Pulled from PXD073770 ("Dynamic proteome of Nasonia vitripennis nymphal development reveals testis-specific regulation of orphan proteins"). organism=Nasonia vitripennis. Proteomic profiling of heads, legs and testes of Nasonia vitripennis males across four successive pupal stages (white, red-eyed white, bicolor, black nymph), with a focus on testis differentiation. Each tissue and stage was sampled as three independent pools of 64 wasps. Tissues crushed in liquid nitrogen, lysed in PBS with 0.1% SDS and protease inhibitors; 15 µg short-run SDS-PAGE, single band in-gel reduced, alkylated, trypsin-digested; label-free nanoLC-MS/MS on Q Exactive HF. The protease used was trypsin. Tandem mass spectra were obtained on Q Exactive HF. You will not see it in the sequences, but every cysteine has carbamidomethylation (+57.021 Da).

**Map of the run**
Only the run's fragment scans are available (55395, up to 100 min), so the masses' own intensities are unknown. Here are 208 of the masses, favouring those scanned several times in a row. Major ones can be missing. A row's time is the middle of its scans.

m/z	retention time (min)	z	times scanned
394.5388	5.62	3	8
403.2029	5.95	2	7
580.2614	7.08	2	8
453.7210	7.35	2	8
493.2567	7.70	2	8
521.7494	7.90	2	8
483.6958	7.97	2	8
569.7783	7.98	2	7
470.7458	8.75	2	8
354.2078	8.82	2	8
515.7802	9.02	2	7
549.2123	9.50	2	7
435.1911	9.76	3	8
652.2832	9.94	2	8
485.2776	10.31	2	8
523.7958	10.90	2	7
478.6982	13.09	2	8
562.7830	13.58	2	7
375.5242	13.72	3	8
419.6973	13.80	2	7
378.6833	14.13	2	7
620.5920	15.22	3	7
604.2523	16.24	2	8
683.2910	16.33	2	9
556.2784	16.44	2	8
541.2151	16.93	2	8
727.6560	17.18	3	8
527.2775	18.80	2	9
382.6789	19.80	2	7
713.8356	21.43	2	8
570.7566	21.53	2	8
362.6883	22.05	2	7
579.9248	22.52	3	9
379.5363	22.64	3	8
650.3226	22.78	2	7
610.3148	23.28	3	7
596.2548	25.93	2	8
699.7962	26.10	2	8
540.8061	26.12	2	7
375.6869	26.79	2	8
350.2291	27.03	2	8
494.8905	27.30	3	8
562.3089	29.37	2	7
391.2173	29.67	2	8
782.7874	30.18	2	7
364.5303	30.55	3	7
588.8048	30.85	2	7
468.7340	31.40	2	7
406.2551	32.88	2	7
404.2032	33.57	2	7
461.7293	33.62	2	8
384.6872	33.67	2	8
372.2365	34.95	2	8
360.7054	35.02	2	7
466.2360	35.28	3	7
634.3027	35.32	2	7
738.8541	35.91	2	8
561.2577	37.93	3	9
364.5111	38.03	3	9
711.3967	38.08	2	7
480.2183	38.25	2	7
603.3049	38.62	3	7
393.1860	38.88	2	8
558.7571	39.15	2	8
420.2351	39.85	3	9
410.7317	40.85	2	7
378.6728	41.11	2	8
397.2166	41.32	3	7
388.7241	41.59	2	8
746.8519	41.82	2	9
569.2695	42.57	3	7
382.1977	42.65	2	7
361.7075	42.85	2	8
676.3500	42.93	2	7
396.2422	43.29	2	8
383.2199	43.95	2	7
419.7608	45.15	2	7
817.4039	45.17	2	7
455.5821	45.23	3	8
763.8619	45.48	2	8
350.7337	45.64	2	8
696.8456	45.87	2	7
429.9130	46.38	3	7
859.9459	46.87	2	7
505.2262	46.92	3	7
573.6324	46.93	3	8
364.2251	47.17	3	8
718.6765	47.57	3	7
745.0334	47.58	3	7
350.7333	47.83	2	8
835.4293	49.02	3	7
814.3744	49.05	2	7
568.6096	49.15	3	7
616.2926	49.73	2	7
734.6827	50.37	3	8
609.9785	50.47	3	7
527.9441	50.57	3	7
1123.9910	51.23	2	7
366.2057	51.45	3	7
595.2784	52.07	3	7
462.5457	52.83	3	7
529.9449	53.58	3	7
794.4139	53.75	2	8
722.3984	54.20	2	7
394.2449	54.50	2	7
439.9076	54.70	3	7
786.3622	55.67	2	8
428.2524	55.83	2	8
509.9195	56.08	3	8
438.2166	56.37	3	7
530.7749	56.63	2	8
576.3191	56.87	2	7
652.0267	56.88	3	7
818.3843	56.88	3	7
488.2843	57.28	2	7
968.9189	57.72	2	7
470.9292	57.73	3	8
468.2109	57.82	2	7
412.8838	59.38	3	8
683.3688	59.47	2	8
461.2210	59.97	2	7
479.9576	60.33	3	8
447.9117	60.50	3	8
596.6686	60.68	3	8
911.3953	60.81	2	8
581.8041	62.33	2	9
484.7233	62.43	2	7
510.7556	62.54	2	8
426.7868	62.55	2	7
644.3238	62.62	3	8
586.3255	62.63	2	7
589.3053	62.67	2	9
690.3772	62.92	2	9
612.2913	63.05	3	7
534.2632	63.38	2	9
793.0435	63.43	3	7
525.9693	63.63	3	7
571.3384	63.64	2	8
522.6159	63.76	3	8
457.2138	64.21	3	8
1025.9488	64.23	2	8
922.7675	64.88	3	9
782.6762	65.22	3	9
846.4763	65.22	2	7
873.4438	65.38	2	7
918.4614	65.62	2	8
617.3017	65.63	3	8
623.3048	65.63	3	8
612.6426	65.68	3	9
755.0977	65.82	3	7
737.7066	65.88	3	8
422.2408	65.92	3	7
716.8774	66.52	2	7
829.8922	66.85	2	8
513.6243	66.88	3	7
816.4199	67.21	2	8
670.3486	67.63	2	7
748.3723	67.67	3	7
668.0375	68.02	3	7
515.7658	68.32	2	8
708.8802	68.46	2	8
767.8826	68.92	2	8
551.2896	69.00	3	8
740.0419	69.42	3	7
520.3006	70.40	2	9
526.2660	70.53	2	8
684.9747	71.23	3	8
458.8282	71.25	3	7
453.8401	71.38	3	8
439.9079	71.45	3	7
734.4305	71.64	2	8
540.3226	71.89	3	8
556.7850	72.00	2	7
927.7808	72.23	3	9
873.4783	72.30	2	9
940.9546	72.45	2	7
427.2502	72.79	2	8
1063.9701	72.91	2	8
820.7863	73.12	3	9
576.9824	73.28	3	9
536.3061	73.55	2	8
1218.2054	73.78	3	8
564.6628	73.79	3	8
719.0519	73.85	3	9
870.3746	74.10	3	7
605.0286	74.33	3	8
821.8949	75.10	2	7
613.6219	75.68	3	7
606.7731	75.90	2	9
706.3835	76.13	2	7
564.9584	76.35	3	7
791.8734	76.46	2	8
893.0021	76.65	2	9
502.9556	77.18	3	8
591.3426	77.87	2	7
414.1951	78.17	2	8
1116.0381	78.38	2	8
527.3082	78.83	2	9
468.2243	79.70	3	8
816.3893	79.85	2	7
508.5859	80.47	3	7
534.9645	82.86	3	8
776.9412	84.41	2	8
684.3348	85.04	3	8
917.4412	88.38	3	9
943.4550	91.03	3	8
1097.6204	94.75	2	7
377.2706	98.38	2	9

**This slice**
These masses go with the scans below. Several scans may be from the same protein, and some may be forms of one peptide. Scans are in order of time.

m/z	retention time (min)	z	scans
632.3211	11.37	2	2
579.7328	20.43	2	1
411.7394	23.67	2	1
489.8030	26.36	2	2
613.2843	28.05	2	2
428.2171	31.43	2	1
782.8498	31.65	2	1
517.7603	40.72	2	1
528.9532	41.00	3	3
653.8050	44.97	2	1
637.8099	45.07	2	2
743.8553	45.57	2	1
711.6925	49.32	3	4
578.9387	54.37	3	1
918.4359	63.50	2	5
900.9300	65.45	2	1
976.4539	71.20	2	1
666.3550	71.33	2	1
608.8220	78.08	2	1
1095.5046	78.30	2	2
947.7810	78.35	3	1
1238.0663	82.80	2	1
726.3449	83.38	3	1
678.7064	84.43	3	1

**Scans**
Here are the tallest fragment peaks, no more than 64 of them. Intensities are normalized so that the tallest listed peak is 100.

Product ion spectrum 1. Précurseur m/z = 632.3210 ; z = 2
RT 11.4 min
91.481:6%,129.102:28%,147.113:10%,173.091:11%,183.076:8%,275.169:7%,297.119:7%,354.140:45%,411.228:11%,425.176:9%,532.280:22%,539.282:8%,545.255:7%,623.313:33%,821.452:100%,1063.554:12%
Top hit: EAGGGAPGKYTGAK
Confidence: 90%
Fragment assignments:
147.113  y_1
275.169  y_3
539.282  y_5
821.452  y_8
411.228  y_8^2
1063.554  y_12
532.280  y_12^2
129.102  y_1-H2O
183.076  b_2-H2O
297.119  b_4-H2O
354.140  b_5-H2O
425.176  b_6-H2O
173.091  a_2
623.313  precursor-H2O^2

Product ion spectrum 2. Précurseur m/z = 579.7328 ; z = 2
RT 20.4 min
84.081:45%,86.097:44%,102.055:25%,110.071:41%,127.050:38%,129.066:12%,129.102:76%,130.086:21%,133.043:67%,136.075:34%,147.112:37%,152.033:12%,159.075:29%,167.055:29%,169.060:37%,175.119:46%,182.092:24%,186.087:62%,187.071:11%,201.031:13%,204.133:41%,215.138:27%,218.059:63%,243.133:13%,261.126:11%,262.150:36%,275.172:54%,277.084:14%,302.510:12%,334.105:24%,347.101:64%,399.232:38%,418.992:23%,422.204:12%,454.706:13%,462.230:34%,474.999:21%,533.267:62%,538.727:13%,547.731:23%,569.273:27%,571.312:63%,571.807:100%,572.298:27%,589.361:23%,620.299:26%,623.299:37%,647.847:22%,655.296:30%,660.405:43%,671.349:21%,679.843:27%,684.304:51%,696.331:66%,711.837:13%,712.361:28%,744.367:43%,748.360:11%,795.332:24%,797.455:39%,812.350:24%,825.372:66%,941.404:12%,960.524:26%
Top hit: CGEQDFM[Oxidation]AGK
Confidence: 99%
Fragment assignments:
147.112  y_1
204.133  y_2
275.172  y_3
422.204  y_4
569.273  y_5
684.304  y_6
812.350  y_7
941.404  y_8
218.059  b_2
347.101  b_3
129.102  y_1-H2O
130.086  y_1-NH3
620.299  y_6-CH4SO
748.360  y_7-CH4SO
795.332  y_7-NH3
133.043  a_1
547.731  precursor-CH4SO^2
84.081  immonium K-NH3
102.055  immonium E
Apparently also in the isolation window: DAM[Oxidation]EYAAESR (2+), giving y_1 175.119, b_2 187.071, y_2 262.150, b_3 334.105, y_4 462.230, y_5 533.267, y_6 696.331, y_7 825.372

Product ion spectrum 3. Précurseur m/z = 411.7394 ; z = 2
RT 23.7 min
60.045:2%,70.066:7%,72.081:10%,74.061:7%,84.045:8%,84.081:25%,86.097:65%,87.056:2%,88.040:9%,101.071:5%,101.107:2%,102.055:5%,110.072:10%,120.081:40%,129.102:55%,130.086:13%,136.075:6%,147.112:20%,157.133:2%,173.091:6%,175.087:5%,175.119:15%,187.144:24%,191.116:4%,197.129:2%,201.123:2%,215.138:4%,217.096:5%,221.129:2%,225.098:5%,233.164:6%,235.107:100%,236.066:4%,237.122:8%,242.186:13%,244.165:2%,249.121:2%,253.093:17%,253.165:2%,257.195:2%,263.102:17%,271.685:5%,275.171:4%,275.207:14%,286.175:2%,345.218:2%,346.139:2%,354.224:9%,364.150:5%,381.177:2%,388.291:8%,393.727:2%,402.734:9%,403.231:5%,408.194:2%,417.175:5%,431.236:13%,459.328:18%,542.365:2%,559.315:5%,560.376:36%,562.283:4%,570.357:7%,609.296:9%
Top hit: DFTALKK
Confidence: 95%
Fragment assignments:
147.112  y_1
275.207  y_2
388.291  y_3
459.328  y_4
560.376  y_5
354.224  y_6^2
263.102  b_2
364.150  b_3
129.102  y_1-H2O
130.086  y_1-NH3
257.195  y_2-H2O
542.365  y_5-H2O
271.685  y_5-H2O^2
345.218  y_6-H2O^2
346.139  b_3-H2O
417.175  b_4-H2O
88.040  a_1
235.107  a_2
402.734  precursor-H2O^2
173.091  internal-TA
221.129  internal-FT-CO
242.186  internal-LK
249.121  internal-FT
286.175  internal-TAL
74.061  immonium T
84.081  immonium K-NH3
86.097  immonium L/I
101.107  immonium K
120.081  immonium F

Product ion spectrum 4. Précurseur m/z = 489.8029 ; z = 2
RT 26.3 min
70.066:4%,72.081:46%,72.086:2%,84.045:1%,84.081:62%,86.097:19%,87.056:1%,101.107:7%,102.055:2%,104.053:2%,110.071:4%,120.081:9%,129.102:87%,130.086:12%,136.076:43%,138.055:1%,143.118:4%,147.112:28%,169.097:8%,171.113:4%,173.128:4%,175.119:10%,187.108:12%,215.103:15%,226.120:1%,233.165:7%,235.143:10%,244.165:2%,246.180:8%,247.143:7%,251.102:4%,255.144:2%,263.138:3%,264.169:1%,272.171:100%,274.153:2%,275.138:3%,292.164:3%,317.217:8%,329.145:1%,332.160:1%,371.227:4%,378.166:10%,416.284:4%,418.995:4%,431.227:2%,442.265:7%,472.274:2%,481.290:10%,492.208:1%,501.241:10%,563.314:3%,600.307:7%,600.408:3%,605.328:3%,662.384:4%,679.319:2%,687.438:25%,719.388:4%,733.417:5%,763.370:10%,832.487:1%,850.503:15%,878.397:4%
Top hit: KYSALVAVK
Confidence: 99%
Fragment assignments:
147.112  y_1
246.180  y_2
317.217  y_3
416.284  y_4
600.408  y_6
687.438  y_7
850.503  y_8
292.164  b_2
563.314  b_5
662.384  b_6
733.417  b_7
832.487  b_8
129.102  y_1-H2O
130.086  y_1-NH3
274.153  b_2-H2O
275.138  b_2-NH3
101.107  a_1
264.169  a_2
481.290  precursor-NH3^2
371.227  internal-SALV
72.081  immonium V
84.081  immonium K-NH3
86.097  immonium L/I
136.076  immonium Y
Apparently also in the isolation window: VDYVNDPR (2+), giving y_1 175.119, b_2 215.103, y_2 272.171, b_3 378.166, y_4 501.241, y_5 600.307, y_6 763.370, y_7 878.397

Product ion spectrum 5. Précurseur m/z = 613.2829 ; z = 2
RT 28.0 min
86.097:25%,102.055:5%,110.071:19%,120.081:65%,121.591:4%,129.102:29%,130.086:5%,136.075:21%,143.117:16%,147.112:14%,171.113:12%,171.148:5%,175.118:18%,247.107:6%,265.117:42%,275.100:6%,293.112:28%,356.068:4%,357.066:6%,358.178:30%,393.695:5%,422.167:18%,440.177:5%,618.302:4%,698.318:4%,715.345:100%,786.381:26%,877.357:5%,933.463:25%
Top hit: EYFAPNQSNR
Confidence: 99%
Fragment assignments:
175.118  y_1
715.345  y_6
358.178  y_6^2
786.381  y_7
393.695  y_7^2
293.112  b_2
440.177  b_3
698.318  y_6-NH3
275.100  b_2-H2O
422.167  b_3-H2O
102.055  a_1
265.117  a_2
120.081  immonium F
136.075  immonium Y

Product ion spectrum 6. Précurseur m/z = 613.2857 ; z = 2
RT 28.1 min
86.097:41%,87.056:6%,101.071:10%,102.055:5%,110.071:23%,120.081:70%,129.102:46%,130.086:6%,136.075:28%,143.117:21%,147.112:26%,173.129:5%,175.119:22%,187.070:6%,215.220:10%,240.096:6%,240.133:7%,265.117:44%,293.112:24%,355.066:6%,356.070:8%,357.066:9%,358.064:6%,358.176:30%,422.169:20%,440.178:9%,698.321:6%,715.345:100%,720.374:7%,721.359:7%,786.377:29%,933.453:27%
Same precursor as scan 5 and at about the same time. Shared peaks include scan 5's b_2, b_3, y_1, y_6, y_6^2 and y_7.
Top hit: EYFAPNQSNR
Confidence: 90%
Fragment assignments:
175.119  y_1
715.345  y_6
358.176  y_6^2
786.377  y_7
933.453  y_8
293.112  b_2
440.178  b_3
698.321  y_6-NH3
422.169  b_3-H2O
102.055  a_1
265.117  a_2
87.056  immonium N
101.071  immonium Q
120.081  immonium F
136.075  immonium Y

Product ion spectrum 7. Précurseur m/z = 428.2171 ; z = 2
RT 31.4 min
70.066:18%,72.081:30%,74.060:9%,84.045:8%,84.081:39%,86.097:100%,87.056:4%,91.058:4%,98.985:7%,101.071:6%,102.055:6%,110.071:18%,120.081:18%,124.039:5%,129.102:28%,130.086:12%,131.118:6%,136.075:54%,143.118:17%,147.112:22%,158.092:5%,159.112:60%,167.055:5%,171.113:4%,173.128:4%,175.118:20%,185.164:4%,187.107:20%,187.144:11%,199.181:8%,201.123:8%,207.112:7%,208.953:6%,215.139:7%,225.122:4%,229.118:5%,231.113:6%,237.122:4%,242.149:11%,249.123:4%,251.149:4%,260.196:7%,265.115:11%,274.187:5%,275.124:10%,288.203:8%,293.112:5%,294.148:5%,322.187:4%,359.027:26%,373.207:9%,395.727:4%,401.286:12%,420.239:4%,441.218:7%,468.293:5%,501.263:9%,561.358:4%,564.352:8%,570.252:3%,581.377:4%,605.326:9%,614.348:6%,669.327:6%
Top hit: SVVEFM[Oxidation]K
Confidence: 99%
Fragment assignments:
147.112  y_1
294.148  y_2
441.218  y_3
669.327  y_5
187.107  b_2
129.102  y_1-H2O
130.086  y_1-NH3
605.326  y_5-CH4SO
159.112  a_2
72.081  immonium V
84.045  immonium E-H2O
84.081  immonium K-NH3
102.055  immonium E
120.081  immonium F

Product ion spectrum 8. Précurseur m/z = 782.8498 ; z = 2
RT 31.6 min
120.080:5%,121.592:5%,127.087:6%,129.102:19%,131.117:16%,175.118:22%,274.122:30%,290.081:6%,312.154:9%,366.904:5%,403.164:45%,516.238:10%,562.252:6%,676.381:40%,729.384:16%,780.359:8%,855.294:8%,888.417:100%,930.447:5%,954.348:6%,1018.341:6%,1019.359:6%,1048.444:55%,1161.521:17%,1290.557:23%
Top hit: LCELCPTQSNGER at M+1
Confidence: 99%
Fragment assignments:
175.118  y_1
562.252  y_5
888.417  y_8
1048.444  y_9
1161.521  y_10
1290.557  y_11
274.122  b_2
403.164  b_3
290.081  internal-CE

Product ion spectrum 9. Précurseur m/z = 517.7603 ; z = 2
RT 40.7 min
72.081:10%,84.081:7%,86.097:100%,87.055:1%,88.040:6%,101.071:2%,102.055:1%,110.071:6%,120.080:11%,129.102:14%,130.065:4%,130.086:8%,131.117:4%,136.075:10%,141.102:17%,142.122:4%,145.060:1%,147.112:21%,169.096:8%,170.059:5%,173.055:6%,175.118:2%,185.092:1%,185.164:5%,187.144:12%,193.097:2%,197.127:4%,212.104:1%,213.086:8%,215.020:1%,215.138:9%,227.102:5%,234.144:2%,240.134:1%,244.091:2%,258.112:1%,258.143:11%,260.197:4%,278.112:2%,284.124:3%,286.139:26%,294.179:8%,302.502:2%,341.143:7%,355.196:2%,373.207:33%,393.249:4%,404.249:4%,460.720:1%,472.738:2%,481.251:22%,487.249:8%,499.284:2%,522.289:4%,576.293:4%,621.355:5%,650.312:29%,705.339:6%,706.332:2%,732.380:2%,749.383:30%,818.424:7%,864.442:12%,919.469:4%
Top hit: DGLVYNPEK
Confidence: 99%
Fragment assignments:
147.112  y_1
373.207  y_3
487.249  y_4
650.312  y_5
749.383  y_6
173.055  b_2
286.139  b_3
129.102  y_1-H2O
130.086  y_1-NH3
355.196  y_3-H2O
88.040  a_1
145.060  a_2
258.143  a_3
212.104  internal-NP
227.102  internal-PE
278.112  internal-YN
341.143  internal-NPE
72.081  immonium V
84.081  immonium K-NH3
86.097  immonium L/I
87.055  immonium N
102.055  immonium E
136.075  immonium Y
Apparently also in the isolation window: APDQVEVFK (2+), giving b_2 169.096, b_3 284.124, y_2 294.179, y_3 393.249, y_4 522.289, y_5 621.355, y_7 864.442

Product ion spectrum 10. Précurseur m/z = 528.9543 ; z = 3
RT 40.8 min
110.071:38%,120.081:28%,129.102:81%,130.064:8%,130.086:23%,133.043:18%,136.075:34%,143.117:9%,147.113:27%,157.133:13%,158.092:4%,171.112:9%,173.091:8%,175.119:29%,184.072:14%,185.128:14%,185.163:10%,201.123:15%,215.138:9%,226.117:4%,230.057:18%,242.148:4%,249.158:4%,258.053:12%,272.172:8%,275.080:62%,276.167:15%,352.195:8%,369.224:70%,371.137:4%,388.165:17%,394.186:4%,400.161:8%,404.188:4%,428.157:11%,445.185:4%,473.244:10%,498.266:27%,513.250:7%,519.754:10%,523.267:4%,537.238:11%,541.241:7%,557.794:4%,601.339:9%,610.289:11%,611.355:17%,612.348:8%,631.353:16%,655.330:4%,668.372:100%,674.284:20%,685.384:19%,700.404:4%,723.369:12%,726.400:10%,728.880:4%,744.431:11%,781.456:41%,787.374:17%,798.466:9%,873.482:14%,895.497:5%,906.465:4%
Top hit: KNDLTLILHENM[Oxidation]K
Confidence: 99%
Fragment assignments:
147.113  y_1
537.238  y_4
674.284  y_5
787.374  y_6
394.186  y_6^2
557.794  y_9^2
728.880  y_12^2
685.384  b_6
798.466  b_7
129.102  y_1-H2O
130.086  y_1-NH3
610.289  y_5-CH4SO
498.266  y_8-H2O^2
226.117  b_2-NH3
668.372  b_6-NH3
781.456  b_7-NH3
523.267  precursor-NH3^3
110.071  immonium H

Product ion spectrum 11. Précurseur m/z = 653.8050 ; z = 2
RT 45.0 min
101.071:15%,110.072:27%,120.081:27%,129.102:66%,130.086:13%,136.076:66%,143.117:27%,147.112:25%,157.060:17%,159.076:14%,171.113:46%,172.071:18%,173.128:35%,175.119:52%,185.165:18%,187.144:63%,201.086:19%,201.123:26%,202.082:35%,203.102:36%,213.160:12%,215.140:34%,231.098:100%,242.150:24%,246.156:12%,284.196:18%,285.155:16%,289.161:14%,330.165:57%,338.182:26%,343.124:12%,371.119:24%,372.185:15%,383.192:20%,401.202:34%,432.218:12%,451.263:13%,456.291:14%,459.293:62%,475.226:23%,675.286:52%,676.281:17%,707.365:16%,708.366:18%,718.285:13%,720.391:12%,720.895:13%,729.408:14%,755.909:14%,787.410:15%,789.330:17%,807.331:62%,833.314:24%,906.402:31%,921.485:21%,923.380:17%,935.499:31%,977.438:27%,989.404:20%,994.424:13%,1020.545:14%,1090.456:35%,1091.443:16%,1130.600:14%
Top hit: TEVAVGGW[Dioxidation]GEGGR
Confidence: 85%
Fragment assignments:
175.119  y_1
289.161  y_3
475.226  y_5
807.331  y_8
906.402  y_9
977.438  y_10
231.098  b_2
330.165  b_3
401.202  b_4
675.286  y_6-H2O
789.330  y_8-H2O
383.192  b_4-H2O
203.102  a_2
285.155  internal-AVGG

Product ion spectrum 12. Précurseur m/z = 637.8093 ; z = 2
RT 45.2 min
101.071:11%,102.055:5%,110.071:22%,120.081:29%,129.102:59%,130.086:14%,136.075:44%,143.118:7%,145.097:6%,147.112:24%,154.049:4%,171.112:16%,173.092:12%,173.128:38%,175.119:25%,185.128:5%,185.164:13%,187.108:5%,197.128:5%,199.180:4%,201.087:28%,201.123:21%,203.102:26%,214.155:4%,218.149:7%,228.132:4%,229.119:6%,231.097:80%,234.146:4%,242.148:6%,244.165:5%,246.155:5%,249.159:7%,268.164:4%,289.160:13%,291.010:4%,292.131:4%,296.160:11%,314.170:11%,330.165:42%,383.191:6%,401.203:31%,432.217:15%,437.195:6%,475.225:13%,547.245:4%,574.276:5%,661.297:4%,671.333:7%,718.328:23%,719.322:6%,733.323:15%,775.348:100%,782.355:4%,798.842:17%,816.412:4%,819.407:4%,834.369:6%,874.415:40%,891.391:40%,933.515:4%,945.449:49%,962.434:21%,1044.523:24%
Against scan 11, this peptide measures about 31.99 Da lighter. Recurring here: that scan's b_2, b_3, b_4, y_1, y_3 and y_5. Shifted by that mass: scan 11's y_8 to 775.348, y_9 to 874.415, y_10 to 945.449.
Top hit: TEVAVGGWGEGGR
Confidence: 99%
Fragment assignments:
175.119  y_1
289.160  y_3
475.225  y_5
718.328  y_7
775.348  y_8
874.415  y_9
945.449  y_10
1044.523  y_11
231.097  b_2
330.165  b_3
401.203  b_4
383.191  b_4-H2O
203.102  a_2
143.118  internal-VA-CO
171.112  internal-VA
201.123  internal-EV-CO
228.132  internal-AVG
229.119  internal-EV
102.055  immonium E
Apparently also in the isolation window: EALAGTWDGEAR (2+), giving b_2 201.087, y_2 246.155, b_3 314.170, y_4 432.217, y_5 547.245, y_6 733.323, y_7 834.369, y_8 891.391, y_9 962.434

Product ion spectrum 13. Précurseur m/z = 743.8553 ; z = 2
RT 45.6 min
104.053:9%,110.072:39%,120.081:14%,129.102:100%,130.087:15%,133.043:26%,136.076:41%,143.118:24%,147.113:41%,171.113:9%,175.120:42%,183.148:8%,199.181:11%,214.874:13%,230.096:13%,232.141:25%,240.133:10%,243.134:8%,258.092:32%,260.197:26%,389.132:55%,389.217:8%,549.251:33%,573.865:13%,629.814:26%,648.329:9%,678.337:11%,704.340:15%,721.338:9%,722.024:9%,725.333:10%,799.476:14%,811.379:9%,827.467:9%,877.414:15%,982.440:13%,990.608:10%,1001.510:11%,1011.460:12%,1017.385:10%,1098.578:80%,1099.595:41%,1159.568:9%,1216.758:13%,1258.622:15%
Top hit: MPCPSSDQNPILK
Confidence: 99%
Fragment assignments:
147.113  y_1
260.197  y_2
827.467  y_7
1001.510  y_9
1098.578  y_10
1258.622  y_11
629.814  y_11^2
678.337  y_12^2
389.132  b_3
1017.385  b_9
129.102  y_1-H2O
130.087  y_1-NH3
104.053  immonium M
133.043  immonium C(cam)

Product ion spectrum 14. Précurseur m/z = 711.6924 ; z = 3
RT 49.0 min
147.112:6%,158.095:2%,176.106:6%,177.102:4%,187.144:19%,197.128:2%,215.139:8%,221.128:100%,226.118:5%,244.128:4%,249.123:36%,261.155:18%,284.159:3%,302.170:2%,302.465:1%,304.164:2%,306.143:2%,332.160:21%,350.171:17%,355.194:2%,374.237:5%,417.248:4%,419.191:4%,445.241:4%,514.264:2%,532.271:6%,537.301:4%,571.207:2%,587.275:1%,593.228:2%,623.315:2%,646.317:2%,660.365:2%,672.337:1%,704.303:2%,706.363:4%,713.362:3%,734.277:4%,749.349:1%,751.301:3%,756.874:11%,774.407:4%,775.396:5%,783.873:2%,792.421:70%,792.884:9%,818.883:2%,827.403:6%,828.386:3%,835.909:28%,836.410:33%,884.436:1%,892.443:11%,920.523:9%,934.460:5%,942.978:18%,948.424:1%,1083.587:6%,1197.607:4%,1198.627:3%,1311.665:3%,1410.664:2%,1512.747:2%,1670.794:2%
Top hit: TFTLSASNNNYKPGTYINK
Confidence: 99%
Fragment assignments:
147.112  y_1
261.155  y_2
374.237  y_3
537.301  y_4
792.421  y_7
920.523  y_8
1083.587  y_9
1197.607  y_10
1311.665  y_11
713.362  y_12^2
1512.747  y_13
756.874  y_13^2
1670.794  y_15
835.909  y_15^2
892.443  y_16^2
942.978  y_17^2
249.123  b_2
350.171  b_3
244.128  y_2-NH3
774.407  y_7-H2O
775.396  y_7-NH3
783.873  y_14-NH3^2
827.403  y_15-NH3^2
934.460  y_17-NH3^2
332.160  b_3-H2O
445.241  b_4-H2O
532.271  b_5-H2O
221.128  a_2
187.144  internal-TL-CO
197.128  internal-TL-H2O
215.139  internal-TL
284.159  internal-TLS-H2O
302.170  internal-TLS
419.191  internal-PGTY
646.317  internal-PGTYIN
836.410  y_15^2 isotope

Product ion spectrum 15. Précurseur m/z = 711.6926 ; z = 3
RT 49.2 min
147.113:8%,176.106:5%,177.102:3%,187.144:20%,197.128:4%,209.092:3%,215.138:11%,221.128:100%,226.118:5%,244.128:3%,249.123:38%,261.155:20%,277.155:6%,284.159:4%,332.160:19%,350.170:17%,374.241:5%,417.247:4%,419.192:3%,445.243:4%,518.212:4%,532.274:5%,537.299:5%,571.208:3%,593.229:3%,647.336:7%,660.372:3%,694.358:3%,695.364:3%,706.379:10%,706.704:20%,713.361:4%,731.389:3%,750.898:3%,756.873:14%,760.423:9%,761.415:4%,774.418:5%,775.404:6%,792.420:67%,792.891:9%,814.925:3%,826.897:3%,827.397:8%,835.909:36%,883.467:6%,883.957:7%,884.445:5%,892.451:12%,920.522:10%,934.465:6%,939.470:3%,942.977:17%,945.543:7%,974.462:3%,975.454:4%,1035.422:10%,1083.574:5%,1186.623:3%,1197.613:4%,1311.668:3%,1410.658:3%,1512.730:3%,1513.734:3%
Same precursor as scan 14 and at about the same time. Recurring here: that scan's y_10, y_11, y_12^2, y_13, y_13^2, y_15^2, y_16^2 and y_17^2.
Top hit: TFTLSASNNNYKPGTYINK
Confidence: 99%
Fragment assignments:
147.113  y_1
261.155  y_2
374.241  y_3
537.299  y_4
695.364  y_6
792.420  y_7
920.522  y_8
1083.574  y_9
1197.613  y_10
1311.668  y_11
713.361  y_12^2
1512.730  y_13
756.873  y_13^2
835.909  y_15^2
892.451  y_16^2
942.977  y_17^2
249.123  b_2
350.170  b_3
244.128  y_2-NH3
774.418  y_7-H2O
775.404  y_7-NH3
647.336  y_11-H2O^2
826.897  y_15-H2O^2
827.397  y_15-NH3^2
934.465  y_17-NH3^2
332.160  b_3-H2O
445.243  b_4-H2O
532.274  b_5-H2O
221.128  a_2
187.144  internal-TL-CO
197.128  internal-TL-H2O
215.138  internal-TL
277.155  internal-YI
419.192  internal-PGTY
1513.734  y_13 isotope

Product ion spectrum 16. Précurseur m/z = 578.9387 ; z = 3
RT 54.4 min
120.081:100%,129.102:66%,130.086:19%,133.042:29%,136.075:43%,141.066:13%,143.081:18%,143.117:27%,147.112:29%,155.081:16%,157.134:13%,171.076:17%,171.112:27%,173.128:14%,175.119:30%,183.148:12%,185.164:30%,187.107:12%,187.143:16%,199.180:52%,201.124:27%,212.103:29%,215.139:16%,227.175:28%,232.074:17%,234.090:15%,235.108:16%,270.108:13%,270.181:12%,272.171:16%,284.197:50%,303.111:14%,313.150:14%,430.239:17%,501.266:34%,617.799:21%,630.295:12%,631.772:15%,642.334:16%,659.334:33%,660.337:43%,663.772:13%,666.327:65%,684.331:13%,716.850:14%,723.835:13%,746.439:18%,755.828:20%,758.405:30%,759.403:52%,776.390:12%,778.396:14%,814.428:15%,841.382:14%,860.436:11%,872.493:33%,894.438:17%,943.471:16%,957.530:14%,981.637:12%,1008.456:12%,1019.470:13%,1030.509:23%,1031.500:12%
Top hit: AACTPGFSEANHFLGR
Confidence: 99%
Fragment assignments:
175.119  y_1
814.428  y_7
943.471  y_8
1030.509  y_9
617.799  y_11^2
666.327  y_12^2
716.850  y_13^2
143.081  b_2
303.111  b_3
120.081  immonium F
133.042  immonium C(cam)
Apparently also in the isolation window: GILLVGTPEQK (2+), giving y_1 147.112, b_2 171.112, b_3 284.197, y_4 501.266, y_6 659.334, y_7 758.405

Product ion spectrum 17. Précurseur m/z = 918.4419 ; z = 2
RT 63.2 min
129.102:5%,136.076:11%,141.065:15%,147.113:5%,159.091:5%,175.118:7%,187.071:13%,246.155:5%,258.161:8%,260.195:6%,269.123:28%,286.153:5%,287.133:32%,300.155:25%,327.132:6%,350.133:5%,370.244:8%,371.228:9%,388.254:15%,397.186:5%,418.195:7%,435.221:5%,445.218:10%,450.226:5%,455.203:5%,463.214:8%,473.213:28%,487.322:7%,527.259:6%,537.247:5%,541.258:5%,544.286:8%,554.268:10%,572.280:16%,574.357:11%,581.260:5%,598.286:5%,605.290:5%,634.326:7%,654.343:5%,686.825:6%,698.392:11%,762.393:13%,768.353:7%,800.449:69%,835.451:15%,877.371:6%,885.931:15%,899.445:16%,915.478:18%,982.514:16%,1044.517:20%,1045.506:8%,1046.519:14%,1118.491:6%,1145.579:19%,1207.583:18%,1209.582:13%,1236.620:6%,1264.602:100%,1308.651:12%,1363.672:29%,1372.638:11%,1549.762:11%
Top hit: GTQWVGYEDPESVQIK
Confidence: 99%
Fragment assignments:
147.113  y_1
260.195  y_2
388.254  y_3
487.322  y_4
574.357  y_5
800.449  y_7
915.478  y_8
1044.517  y_9
1207.583  y_10
1264.602  y_11
1363.672  y_12
1549.762  y_13
287.133  b_3
473.213  b_4
572.280  b_5
129.102  y_1-H2O
370.244  y_3-H2O
371.228  y_3-NH3
141.065  b_2-H2O
269.123  b_3-H2O
455.203  b_4-H2O
554.268  b_5-H2O
445.218  a_4
544.286  a_5
258.161  internal-WV-CO
286.153  internal-WV
350.133  internal-GYE
541.258  internal-PESVQ
654.343  internal-PESVQI
136.076  immonium Y
159.091  immonium W
Apparently also in the isolation window: GELYYYFHQQLM[Oxidation]AR (2+), giving y_1 175.118, b_2 187.071, y_2 246.155, b_3 300.155, b_4 463.214, y_6 762.393, y_7 899.445, y_8 1046.519, y_9 1209.582, y_10 1372.638

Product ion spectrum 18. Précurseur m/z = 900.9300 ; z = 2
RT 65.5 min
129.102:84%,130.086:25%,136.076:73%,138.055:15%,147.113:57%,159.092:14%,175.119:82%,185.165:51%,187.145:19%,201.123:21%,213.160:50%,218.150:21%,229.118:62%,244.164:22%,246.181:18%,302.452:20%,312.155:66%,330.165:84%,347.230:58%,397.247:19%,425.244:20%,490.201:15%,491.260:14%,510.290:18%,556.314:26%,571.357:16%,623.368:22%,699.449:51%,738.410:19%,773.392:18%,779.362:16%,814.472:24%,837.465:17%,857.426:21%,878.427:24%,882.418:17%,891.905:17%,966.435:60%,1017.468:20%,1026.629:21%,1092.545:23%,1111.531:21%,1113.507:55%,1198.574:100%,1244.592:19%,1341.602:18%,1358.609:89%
Top hit: LDTLCSNCVDLYTVK
Confidence: 99%
Fragment assignments:
147.113  y_1
246.181  y_2
347.230  y_3
510.290  y_4
623.368  y_5
738.410  y_6
837.465  y_7
1111.531  y_9
1198.574  y_10
1358.609  y_11
229.118  b_2
330.165  b_3
129.102  y_1-H2O
130.086  y_1-NH3
312.155  b_3-H2O
425.244  b_4-H2O
201.123  a_2
136.076  immonium Y

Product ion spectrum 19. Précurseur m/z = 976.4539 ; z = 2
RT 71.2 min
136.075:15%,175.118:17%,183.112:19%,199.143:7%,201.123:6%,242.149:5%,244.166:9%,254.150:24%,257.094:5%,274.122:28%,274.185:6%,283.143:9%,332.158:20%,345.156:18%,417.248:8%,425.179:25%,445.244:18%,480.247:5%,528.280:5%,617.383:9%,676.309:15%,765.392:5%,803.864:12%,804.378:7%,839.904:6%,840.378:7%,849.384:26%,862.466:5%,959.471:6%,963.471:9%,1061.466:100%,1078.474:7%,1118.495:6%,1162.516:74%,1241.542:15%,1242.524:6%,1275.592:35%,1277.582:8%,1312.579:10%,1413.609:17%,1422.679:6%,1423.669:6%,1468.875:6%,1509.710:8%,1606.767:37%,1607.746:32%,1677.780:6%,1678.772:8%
Top hit: LCAPSFITPDSCNALER at M+1
Confidence: 99%
Fragment assignments:
175.118  y_1
417.248  y_3
849.384  y_7
1061.466  y_9
1162.516  y_10
1275.592  y_11
1422.679  y_12
1509.710  y_13
1606.767  y_14
1677.780  y_15
274.122  b_2
345.156  b_3
676.309  b_6
332.158  internal-PSF
445.244  internal-PSFI
1678.772  y_15 isotope

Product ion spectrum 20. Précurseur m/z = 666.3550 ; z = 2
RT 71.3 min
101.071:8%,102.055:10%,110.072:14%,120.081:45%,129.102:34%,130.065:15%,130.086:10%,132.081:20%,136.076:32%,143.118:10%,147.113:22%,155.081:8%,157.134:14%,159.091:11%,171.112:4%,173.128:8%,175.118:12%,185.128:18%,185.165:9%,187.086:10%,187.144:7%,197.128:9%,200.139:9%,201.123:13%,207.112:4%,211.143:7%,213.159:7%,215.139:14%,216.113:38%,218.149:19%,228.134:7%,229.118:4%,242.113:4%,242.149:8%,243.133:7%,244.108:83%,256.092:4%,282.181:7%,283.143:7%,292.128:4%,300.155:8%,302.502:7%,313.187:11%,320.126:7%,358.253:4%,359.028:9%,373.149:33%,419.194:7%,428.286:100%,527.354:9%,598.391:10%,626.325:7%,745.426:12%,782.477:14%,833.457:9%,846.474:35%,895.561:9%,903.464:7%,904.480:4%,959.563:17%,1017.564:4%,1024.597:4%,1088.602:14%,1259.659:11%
Top hit: GWEITM[Oxidation]AVPLAK
Confidence: 99%
Fragment assignments:
147.113  y_1
218.149  y_2
428.286  y_4
527.354  y_5
598.391  y_6
745.426  y_7
846.474  y_8
959.563  y_9
1088.602  y_10
244.108  b_2
373.149  b_3
129.102  y_1-H2O
130.086  y_1-NH3
200.139  y_2-H2O
201.123  y_2-NH3
782.477  y_8-CH4SO
895.561  y_9-CH4SO
1024.597  y_10-CH4SO
216.113  a_2
143.118  internal-AV-CO
157.134  internal-LA-CO
171.112  internal-AV
185.128  internal-LA
187.144  internal-IT-CO
197.128  internal-VP
211.143  internal-PL
215.139  internal-IT
243.133  internal-EI
282.181  internal-PLA
320.126  internal-TM[Oxidation]A
419.194  internal-TM[Oxidation]AV
102.055  immonium E
159.091  immonium W

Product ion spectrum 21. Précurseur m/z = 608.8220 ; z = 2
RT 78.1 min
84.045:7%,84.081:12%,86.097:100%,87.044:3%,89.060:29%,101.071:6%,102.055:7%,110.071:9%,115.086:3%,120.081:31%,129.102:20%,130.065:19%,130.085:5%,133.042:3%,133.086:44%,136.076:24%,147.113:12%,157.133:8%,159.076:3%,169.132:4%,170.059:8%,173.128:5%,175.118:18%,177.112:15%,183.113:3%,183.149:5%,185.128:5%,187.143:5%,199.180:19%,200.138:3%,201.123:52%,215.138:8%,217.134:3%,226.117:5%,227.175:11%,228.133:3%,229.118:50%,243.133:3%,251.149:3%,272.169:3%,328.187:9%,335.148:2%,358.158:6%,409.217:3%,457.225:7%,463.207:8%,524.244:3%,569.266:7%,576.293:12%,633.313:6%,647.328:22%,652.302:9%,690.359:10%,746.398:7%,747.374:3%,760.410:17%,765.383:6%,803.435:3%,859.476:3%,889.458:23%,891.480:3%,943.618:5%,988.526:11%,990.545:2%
Top hit: DLVELALQCR
Confidence: 99%
Fragment assignments:
175.118  y_1
335.148  y_2
463.207  y_3
576.293  y_4
647.328  y_5
760.410  y_6
889.458  y_7
988.526  y_8
229.118  b_2
328.187  b_3
457.225  b_4
201.123  a_2
157.133  internal-LA-CO
185.128  internal-LA
215.138  internal-EL-CO
243.133  internal-EL
84.045  immonium E-H2O
86.097  immonium L/I
101.071  immonium Q
102.055  immonium E
133.042  immonium C(cam)

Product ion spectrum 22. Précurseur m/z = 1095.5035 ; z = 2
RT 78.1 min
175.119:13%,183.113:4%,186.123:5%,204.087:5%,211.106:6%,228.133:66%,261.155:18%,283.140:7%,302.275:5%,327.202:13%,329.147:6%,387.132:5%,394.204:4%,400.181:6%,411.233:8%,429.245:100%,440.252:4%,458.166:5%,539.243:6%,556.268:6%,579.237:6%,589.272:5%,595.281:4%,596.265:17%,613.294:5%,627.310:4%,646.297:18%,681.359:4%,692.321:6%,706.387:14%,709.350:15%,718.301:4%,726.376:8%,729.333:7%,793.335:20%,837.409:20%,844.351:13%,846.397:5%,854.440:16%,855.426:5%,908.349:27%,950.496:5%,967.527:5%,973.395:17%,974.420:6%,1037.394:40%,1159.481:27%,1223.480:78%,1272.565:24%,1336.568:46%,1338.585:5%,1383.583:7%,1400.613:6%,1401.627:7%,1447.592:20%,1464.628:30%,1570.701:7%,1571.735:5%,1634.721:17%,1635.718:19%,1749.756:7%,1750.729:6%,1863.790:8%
Top hit: LNVNDGLQLWEDM[Oxidation]GCPANK
Confidence: 99%
Fragment assignments:
261.155  y_2
429.245  y_4
589.272  y_5
646.297  y_6
793.335  y_7
908.349  y_8
1037.394  y_9
1223.480  y_10
1336.568  y_11
1464.628  y_12
1634.721  y_14
1749.756  y_15
1863.790  y_16
228.133  b_2
327.202  b_3
556.268  b_5
613.294  b_6
726.376  b_7
854.440  b_8
967.527  b_9
411.233  y_4-H2O
729.333  y_7-CH4SO
1159.481  y_10-CH4SO
1272.565  y_11-CH4SO
1447.592  y_12-NH3
211.106  b_2-NH3
539.243  b_5-NH3
595.281  b_6-H2O
596.265  b_6-NH3
709.350  b_7-NH3
837.409  b_8-NH3
950.496  b_9-NH3
283.140  internal-PAN
329.147  internal-VND
400.181  internal-NDGL
1635.718  y_14 isotope

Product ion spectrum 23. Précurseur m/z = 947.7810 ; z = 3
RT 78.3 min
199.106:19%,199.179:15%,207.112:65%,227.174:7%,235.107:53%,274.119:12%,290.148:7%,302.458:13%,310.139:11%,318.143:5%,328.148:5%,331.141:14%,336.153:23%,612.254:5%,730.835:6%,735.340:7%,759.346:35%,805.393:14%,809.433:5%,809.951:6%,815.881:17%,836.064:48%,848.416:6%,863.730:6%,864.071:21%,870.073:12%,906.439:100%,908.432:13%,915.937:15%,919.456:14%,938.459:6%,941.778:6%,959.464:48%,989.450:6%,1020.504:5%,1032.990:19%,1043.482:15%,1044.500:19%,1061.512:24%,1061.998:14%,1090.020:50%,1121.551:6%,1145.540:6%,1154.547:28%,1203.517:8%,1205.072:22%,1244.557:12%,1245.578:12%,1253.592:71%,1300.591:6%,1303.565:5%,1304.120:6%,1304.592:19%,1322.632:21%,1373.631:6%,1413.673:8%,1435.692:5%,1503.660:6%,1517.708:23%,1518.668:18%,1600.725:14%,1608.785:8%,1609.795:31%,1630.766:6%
Top hit: SFTPTEGGFSSLIGSGLCHPGFSQSQR
Confidence: 99%
Fragment assignments:
906.439  y_8
1043.482  y_9
1203.517  y_10
1373.631  y_12
730.835  y_13^2
1517.708  y_14
759.346  y_14^2
1630.766  y_15
815.881  y_15^2
915.937  y_17^2
959.464  y_18^2
1032.990  y_19^2
1061.512  y_20^2
1090.020  y_21^2
1154.547  y_22^2
1205.072  y_23^2
1253.592  y_24^2
836.064  y_24^3
1304.120  y_25^2
235.107  b_2
336.153  b_3
735.340  y_6-NH3
1145.540  y_22-H2O^2
318.143  b_3-H2O
207.112  a_2
941.778  precursor-H2O^3
199.106  internal-TP
199.179  internal-LI-CO
227.174  internal-LI
274.119  internal-LC
310.139  internal-PTE-H2O
328.148  internal-PTE
331.141  internal-GLC

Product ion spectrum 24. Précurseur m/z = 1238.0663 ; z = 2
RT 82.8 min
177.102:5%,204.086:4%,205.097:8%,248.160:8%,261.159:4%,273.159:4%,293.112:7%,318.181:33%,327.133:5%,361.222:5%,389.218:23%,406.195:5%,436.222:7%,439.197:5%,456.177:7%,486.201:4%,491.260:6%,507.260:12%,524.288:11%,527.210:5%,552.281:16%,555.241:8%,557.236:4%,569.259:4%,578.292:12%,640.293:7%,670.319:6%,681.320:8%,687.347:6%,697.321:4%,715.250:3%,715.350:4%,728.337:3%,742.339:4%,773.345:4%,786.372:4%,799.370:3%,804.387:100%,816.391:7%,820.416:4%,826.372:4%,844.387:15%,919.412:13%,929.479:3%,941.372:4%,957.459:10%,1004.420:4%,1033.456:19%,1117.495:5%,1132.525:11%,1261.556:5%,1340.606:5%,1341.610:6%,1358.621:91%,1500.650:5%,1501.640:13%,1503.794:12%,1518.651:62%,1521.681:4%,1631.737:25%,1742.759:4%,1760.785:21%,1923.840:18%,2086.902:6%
Top hit: GFLAYYEICPEVNDPESGWTK
Confidence: 99%
Fragment assignments:
248.160  y_2
491.260  y_4
578.292  y_5
804.387  y_7
919.412  y_8
1033.456  y_9
1132.525  y_10
1261.556  y_11
1358.621  y_12
1518.651  y_13
1631.737  y_14
1760.785  y_15
1923.840  y_16
2086.902  y_17
205.097  b_2
318.181  b_3
389.218  b_4
552.281  b_5
715.350  b_6
844.387  b_7
1117.495  b_9
786.372  y_7-H2O
1340.606  y_12-H2O
1500.650  y_13-H2O
1742.759  y_15-H2O
826.372  b_7-H2O
177.102  a_2
361.222  a_4
524.288  a_5
687.347  a_6
816.391  a_7
261.159  internal-FL
293.112  internal-YE
327.133  internal-YY
406.195  internal-YEI
456.177  internal-YYE
486.201  internal-CPEV
527.210  internal-AYYE
555.241  internal-PEVND
557.236  internal-PESGW
569.259  internal-YYEI
1341.610  y_12-H2O isotope

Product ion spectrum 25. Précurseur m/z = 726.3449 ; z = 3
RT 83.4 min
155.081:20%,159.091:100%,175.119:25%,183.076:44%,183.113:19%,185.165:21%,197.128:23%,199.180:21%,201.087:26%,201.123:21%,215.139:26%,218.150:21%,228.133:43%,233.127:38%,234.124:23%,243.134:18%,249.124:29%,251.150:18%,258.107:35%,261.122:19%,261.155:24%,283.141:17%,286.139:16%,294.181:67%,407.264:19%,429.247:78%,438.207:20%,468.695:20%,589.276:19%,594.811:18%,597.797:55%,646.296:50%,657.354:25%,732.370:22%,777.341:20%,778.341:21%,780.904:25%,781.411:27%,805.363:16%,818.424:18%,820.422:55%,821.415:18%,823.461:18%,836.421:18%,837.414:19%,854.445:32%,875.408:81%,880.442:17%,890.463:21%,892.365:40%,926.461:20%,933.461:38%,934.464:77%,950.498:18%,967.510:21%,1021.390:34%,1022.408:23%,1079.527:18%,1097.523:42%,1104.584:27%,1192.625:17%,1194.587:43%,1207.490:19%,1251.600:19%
Top hit: LNVNDGLQLWEDMGCPANK at M+3
Confidence: 99%
Fragment assignments:
261.155  y_2
429.247  y_4
589.276  y_5
646.296  y_6
777.341  y_7
892.365  y_8
1021.390  y_9
1207.490  y_10
228.133  b_2
854.445  b_8
967.510  b_9
836.421  b_8-H2O
837.414  b_8-NH3
950.498  b_9-NH3
283.141  internal-PAN
286.139  internal-DGL
159.091  immonium W
778.341  y_7 isotope

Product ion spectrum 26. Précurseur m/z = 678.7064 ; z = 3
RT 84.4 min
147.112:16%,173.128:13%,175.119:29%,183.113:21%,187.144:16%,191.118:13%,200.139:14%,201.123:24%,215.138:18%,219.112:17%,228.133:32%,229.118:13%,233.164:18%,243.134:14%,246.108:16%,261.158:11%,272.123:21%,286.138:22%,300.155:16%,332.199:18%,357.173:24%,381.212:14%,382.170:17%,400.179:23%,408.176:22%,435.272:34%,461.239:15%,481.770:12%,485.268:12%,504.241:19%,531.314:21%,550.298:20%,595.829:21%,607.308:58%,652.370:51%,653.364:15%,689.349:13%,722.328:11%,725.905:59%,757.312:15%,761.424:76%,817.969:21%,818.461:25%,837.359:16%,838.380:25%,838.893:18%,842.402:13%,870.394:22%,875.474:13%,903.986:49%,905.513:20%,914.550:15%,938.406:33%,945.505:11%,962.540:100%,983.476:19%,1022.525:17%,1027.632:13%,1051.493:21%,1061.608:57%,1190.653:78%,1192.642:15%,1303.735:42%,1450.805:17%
Top hit: AGVGDIAFIEVGNIKDFIR
Confidence: 99%
Fragment assignments:
175.119  y_1
435.272  y_3
550.298  y_4
905.513  y_7
962.540  y_8
481.770  y_8^2
1061.608  y_9
531.314  y_9^2
1190.653  y_10
595.829  y_10^2
1303.735  y_11
652.370  y_11^2
1450.805  y_12
725.905  y_12^2
761.424  y_13^2
817.969  y_14^2
875.474  y_15^2
903.986  y_16^2
228.133  b_3
400.179  b_5
945.505  y_8-NH3
382.170  b_5-H2O
200.139  a_3
191.118  internal-AF-CO
201.123  internal-DI-CO
215.138  internal-IE-CO
219.112  internal-AF
229.118  internal-DI
233.164  internal-FI-CO
243.134  internal-IE
261.158  internal-FI
272.123  internal-VGD
286.138  internal-GDI
300.155  internal-DIA
332.199  internal-IAF
461.239  internal-AFIE

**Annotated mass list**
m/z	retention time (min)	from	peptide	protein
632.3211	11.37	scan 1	EAGGGAPGKYTGAK	chitinase (A0A7M7H4J2)
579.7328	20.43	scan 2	CGEQDFM[Oxidation]AGK	chitinase (A0A7M7H4J2)
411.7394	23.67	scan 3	DFTALKK	chitinase (A0A7M7H4J2)
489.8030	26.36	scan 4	KYSALVAVK	chitinase (A0A7M7H4J2)
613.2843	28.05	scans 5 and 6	EYFAPNQSNR	Transferrin (A0A7M7LIW8)
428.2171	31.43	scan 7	SVVEFM[Oxidation]K	chitinase (A0A7M7H4J2)
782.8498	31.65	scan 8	LCELCPTQSNGER at M+1	Transferrin (A0A7M7LIW8)
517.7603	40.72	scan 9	DGLVYNPEK	chitinase (A0A7M7H4J2)
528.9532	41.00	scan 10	KNDLTLILHENM[Oxidation]K	chitinase (A0A7M7H4J2)
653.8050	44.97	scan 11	TEVAVGGW[Dioxidation]GEGGR	chitinase (A0A7M7H4J2)
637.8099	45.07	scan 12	TEVAVGGWGEGGR	chitinase (A0A7M7H4J2)
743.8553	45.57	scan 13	MPCPSSDQNPILK	Vitellogenin domain-containing protein (A0A7M7G105)
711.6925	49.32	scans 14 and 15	TFTLSASNNNYKPGTYINK	chitinase (A0A7M7H4J2)
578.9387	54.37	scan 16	AACTPGFSEANHFLGR	Transferrin (A0A7M7LIW8)
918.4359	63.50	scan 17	GTQWVGYEDPESVQIK	chitinase (A0A7M7H4J2)
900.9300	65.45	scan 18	LDTLCSNCVDLYTVK	Vitellogenin domain-containing protein (A0A7M7G105)
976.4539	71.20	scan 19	LCAPSFITPDSCNALER at M+1	Transferrin (A0A7M7LIW8)
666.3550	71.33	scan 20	GWEITM[Oxidation]AVPLAK	chitinase (A0A7M7H4J2)
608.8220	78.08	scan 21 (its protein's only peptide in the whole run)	DLVELALQCR	Uncharacterized protein (A0A7M7Q1U8) (rests on one peptide)
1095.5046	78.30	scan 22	LNVNDGLQLWEDM[Oxidation]GCPANK	chitinase (A0A7M7H4J2)
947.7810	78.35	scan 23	SFTPTEGGFSSLIGSGLCHPGFSQSQR	Transferrin (A0A7M7LIW8)
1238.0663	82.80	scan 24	GFLAYYEICPEVNDPESGWTK	chitinase (A0A7M7H4J2)
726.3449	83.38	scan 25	LNVNDGLQLWEDMGCPANK at M+3	chitinase (A0A7M7H4J2)
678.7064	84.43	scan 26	AGVGDIAFIEVGNIKDFIR	Transferrin (A0A7M7LIW8)

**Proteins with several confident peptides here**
- Scans 1, 2, 3, 4, 7, 9, 10, 11, 12, 14, 15, 17, 20, 22, 24 and 25: 13 peptides of chitinase (100117528, A0A7M7H4J2). These scans cover residues 91-97, 104-125, 134-140, 186-197, 250-268, 279-332, 346-361, 390-402, 486-495 and 515-523 of its 538 residues.
- Scans 5, 6, 8, 16, 19, 23 and 26: 6 peptides of Transferrin (A0A7M7LIW8). These scans cover residues 25-41, 116-142, 248-257, 511-526, 536-548 and 569-587 of its 730 residues.
- Scans 13 and 18: 2 peptides of Vitellogenin domain-containing protein (A0A7M7G105). These scans cover residues 220-232 and 918-932 of its 1436 residues.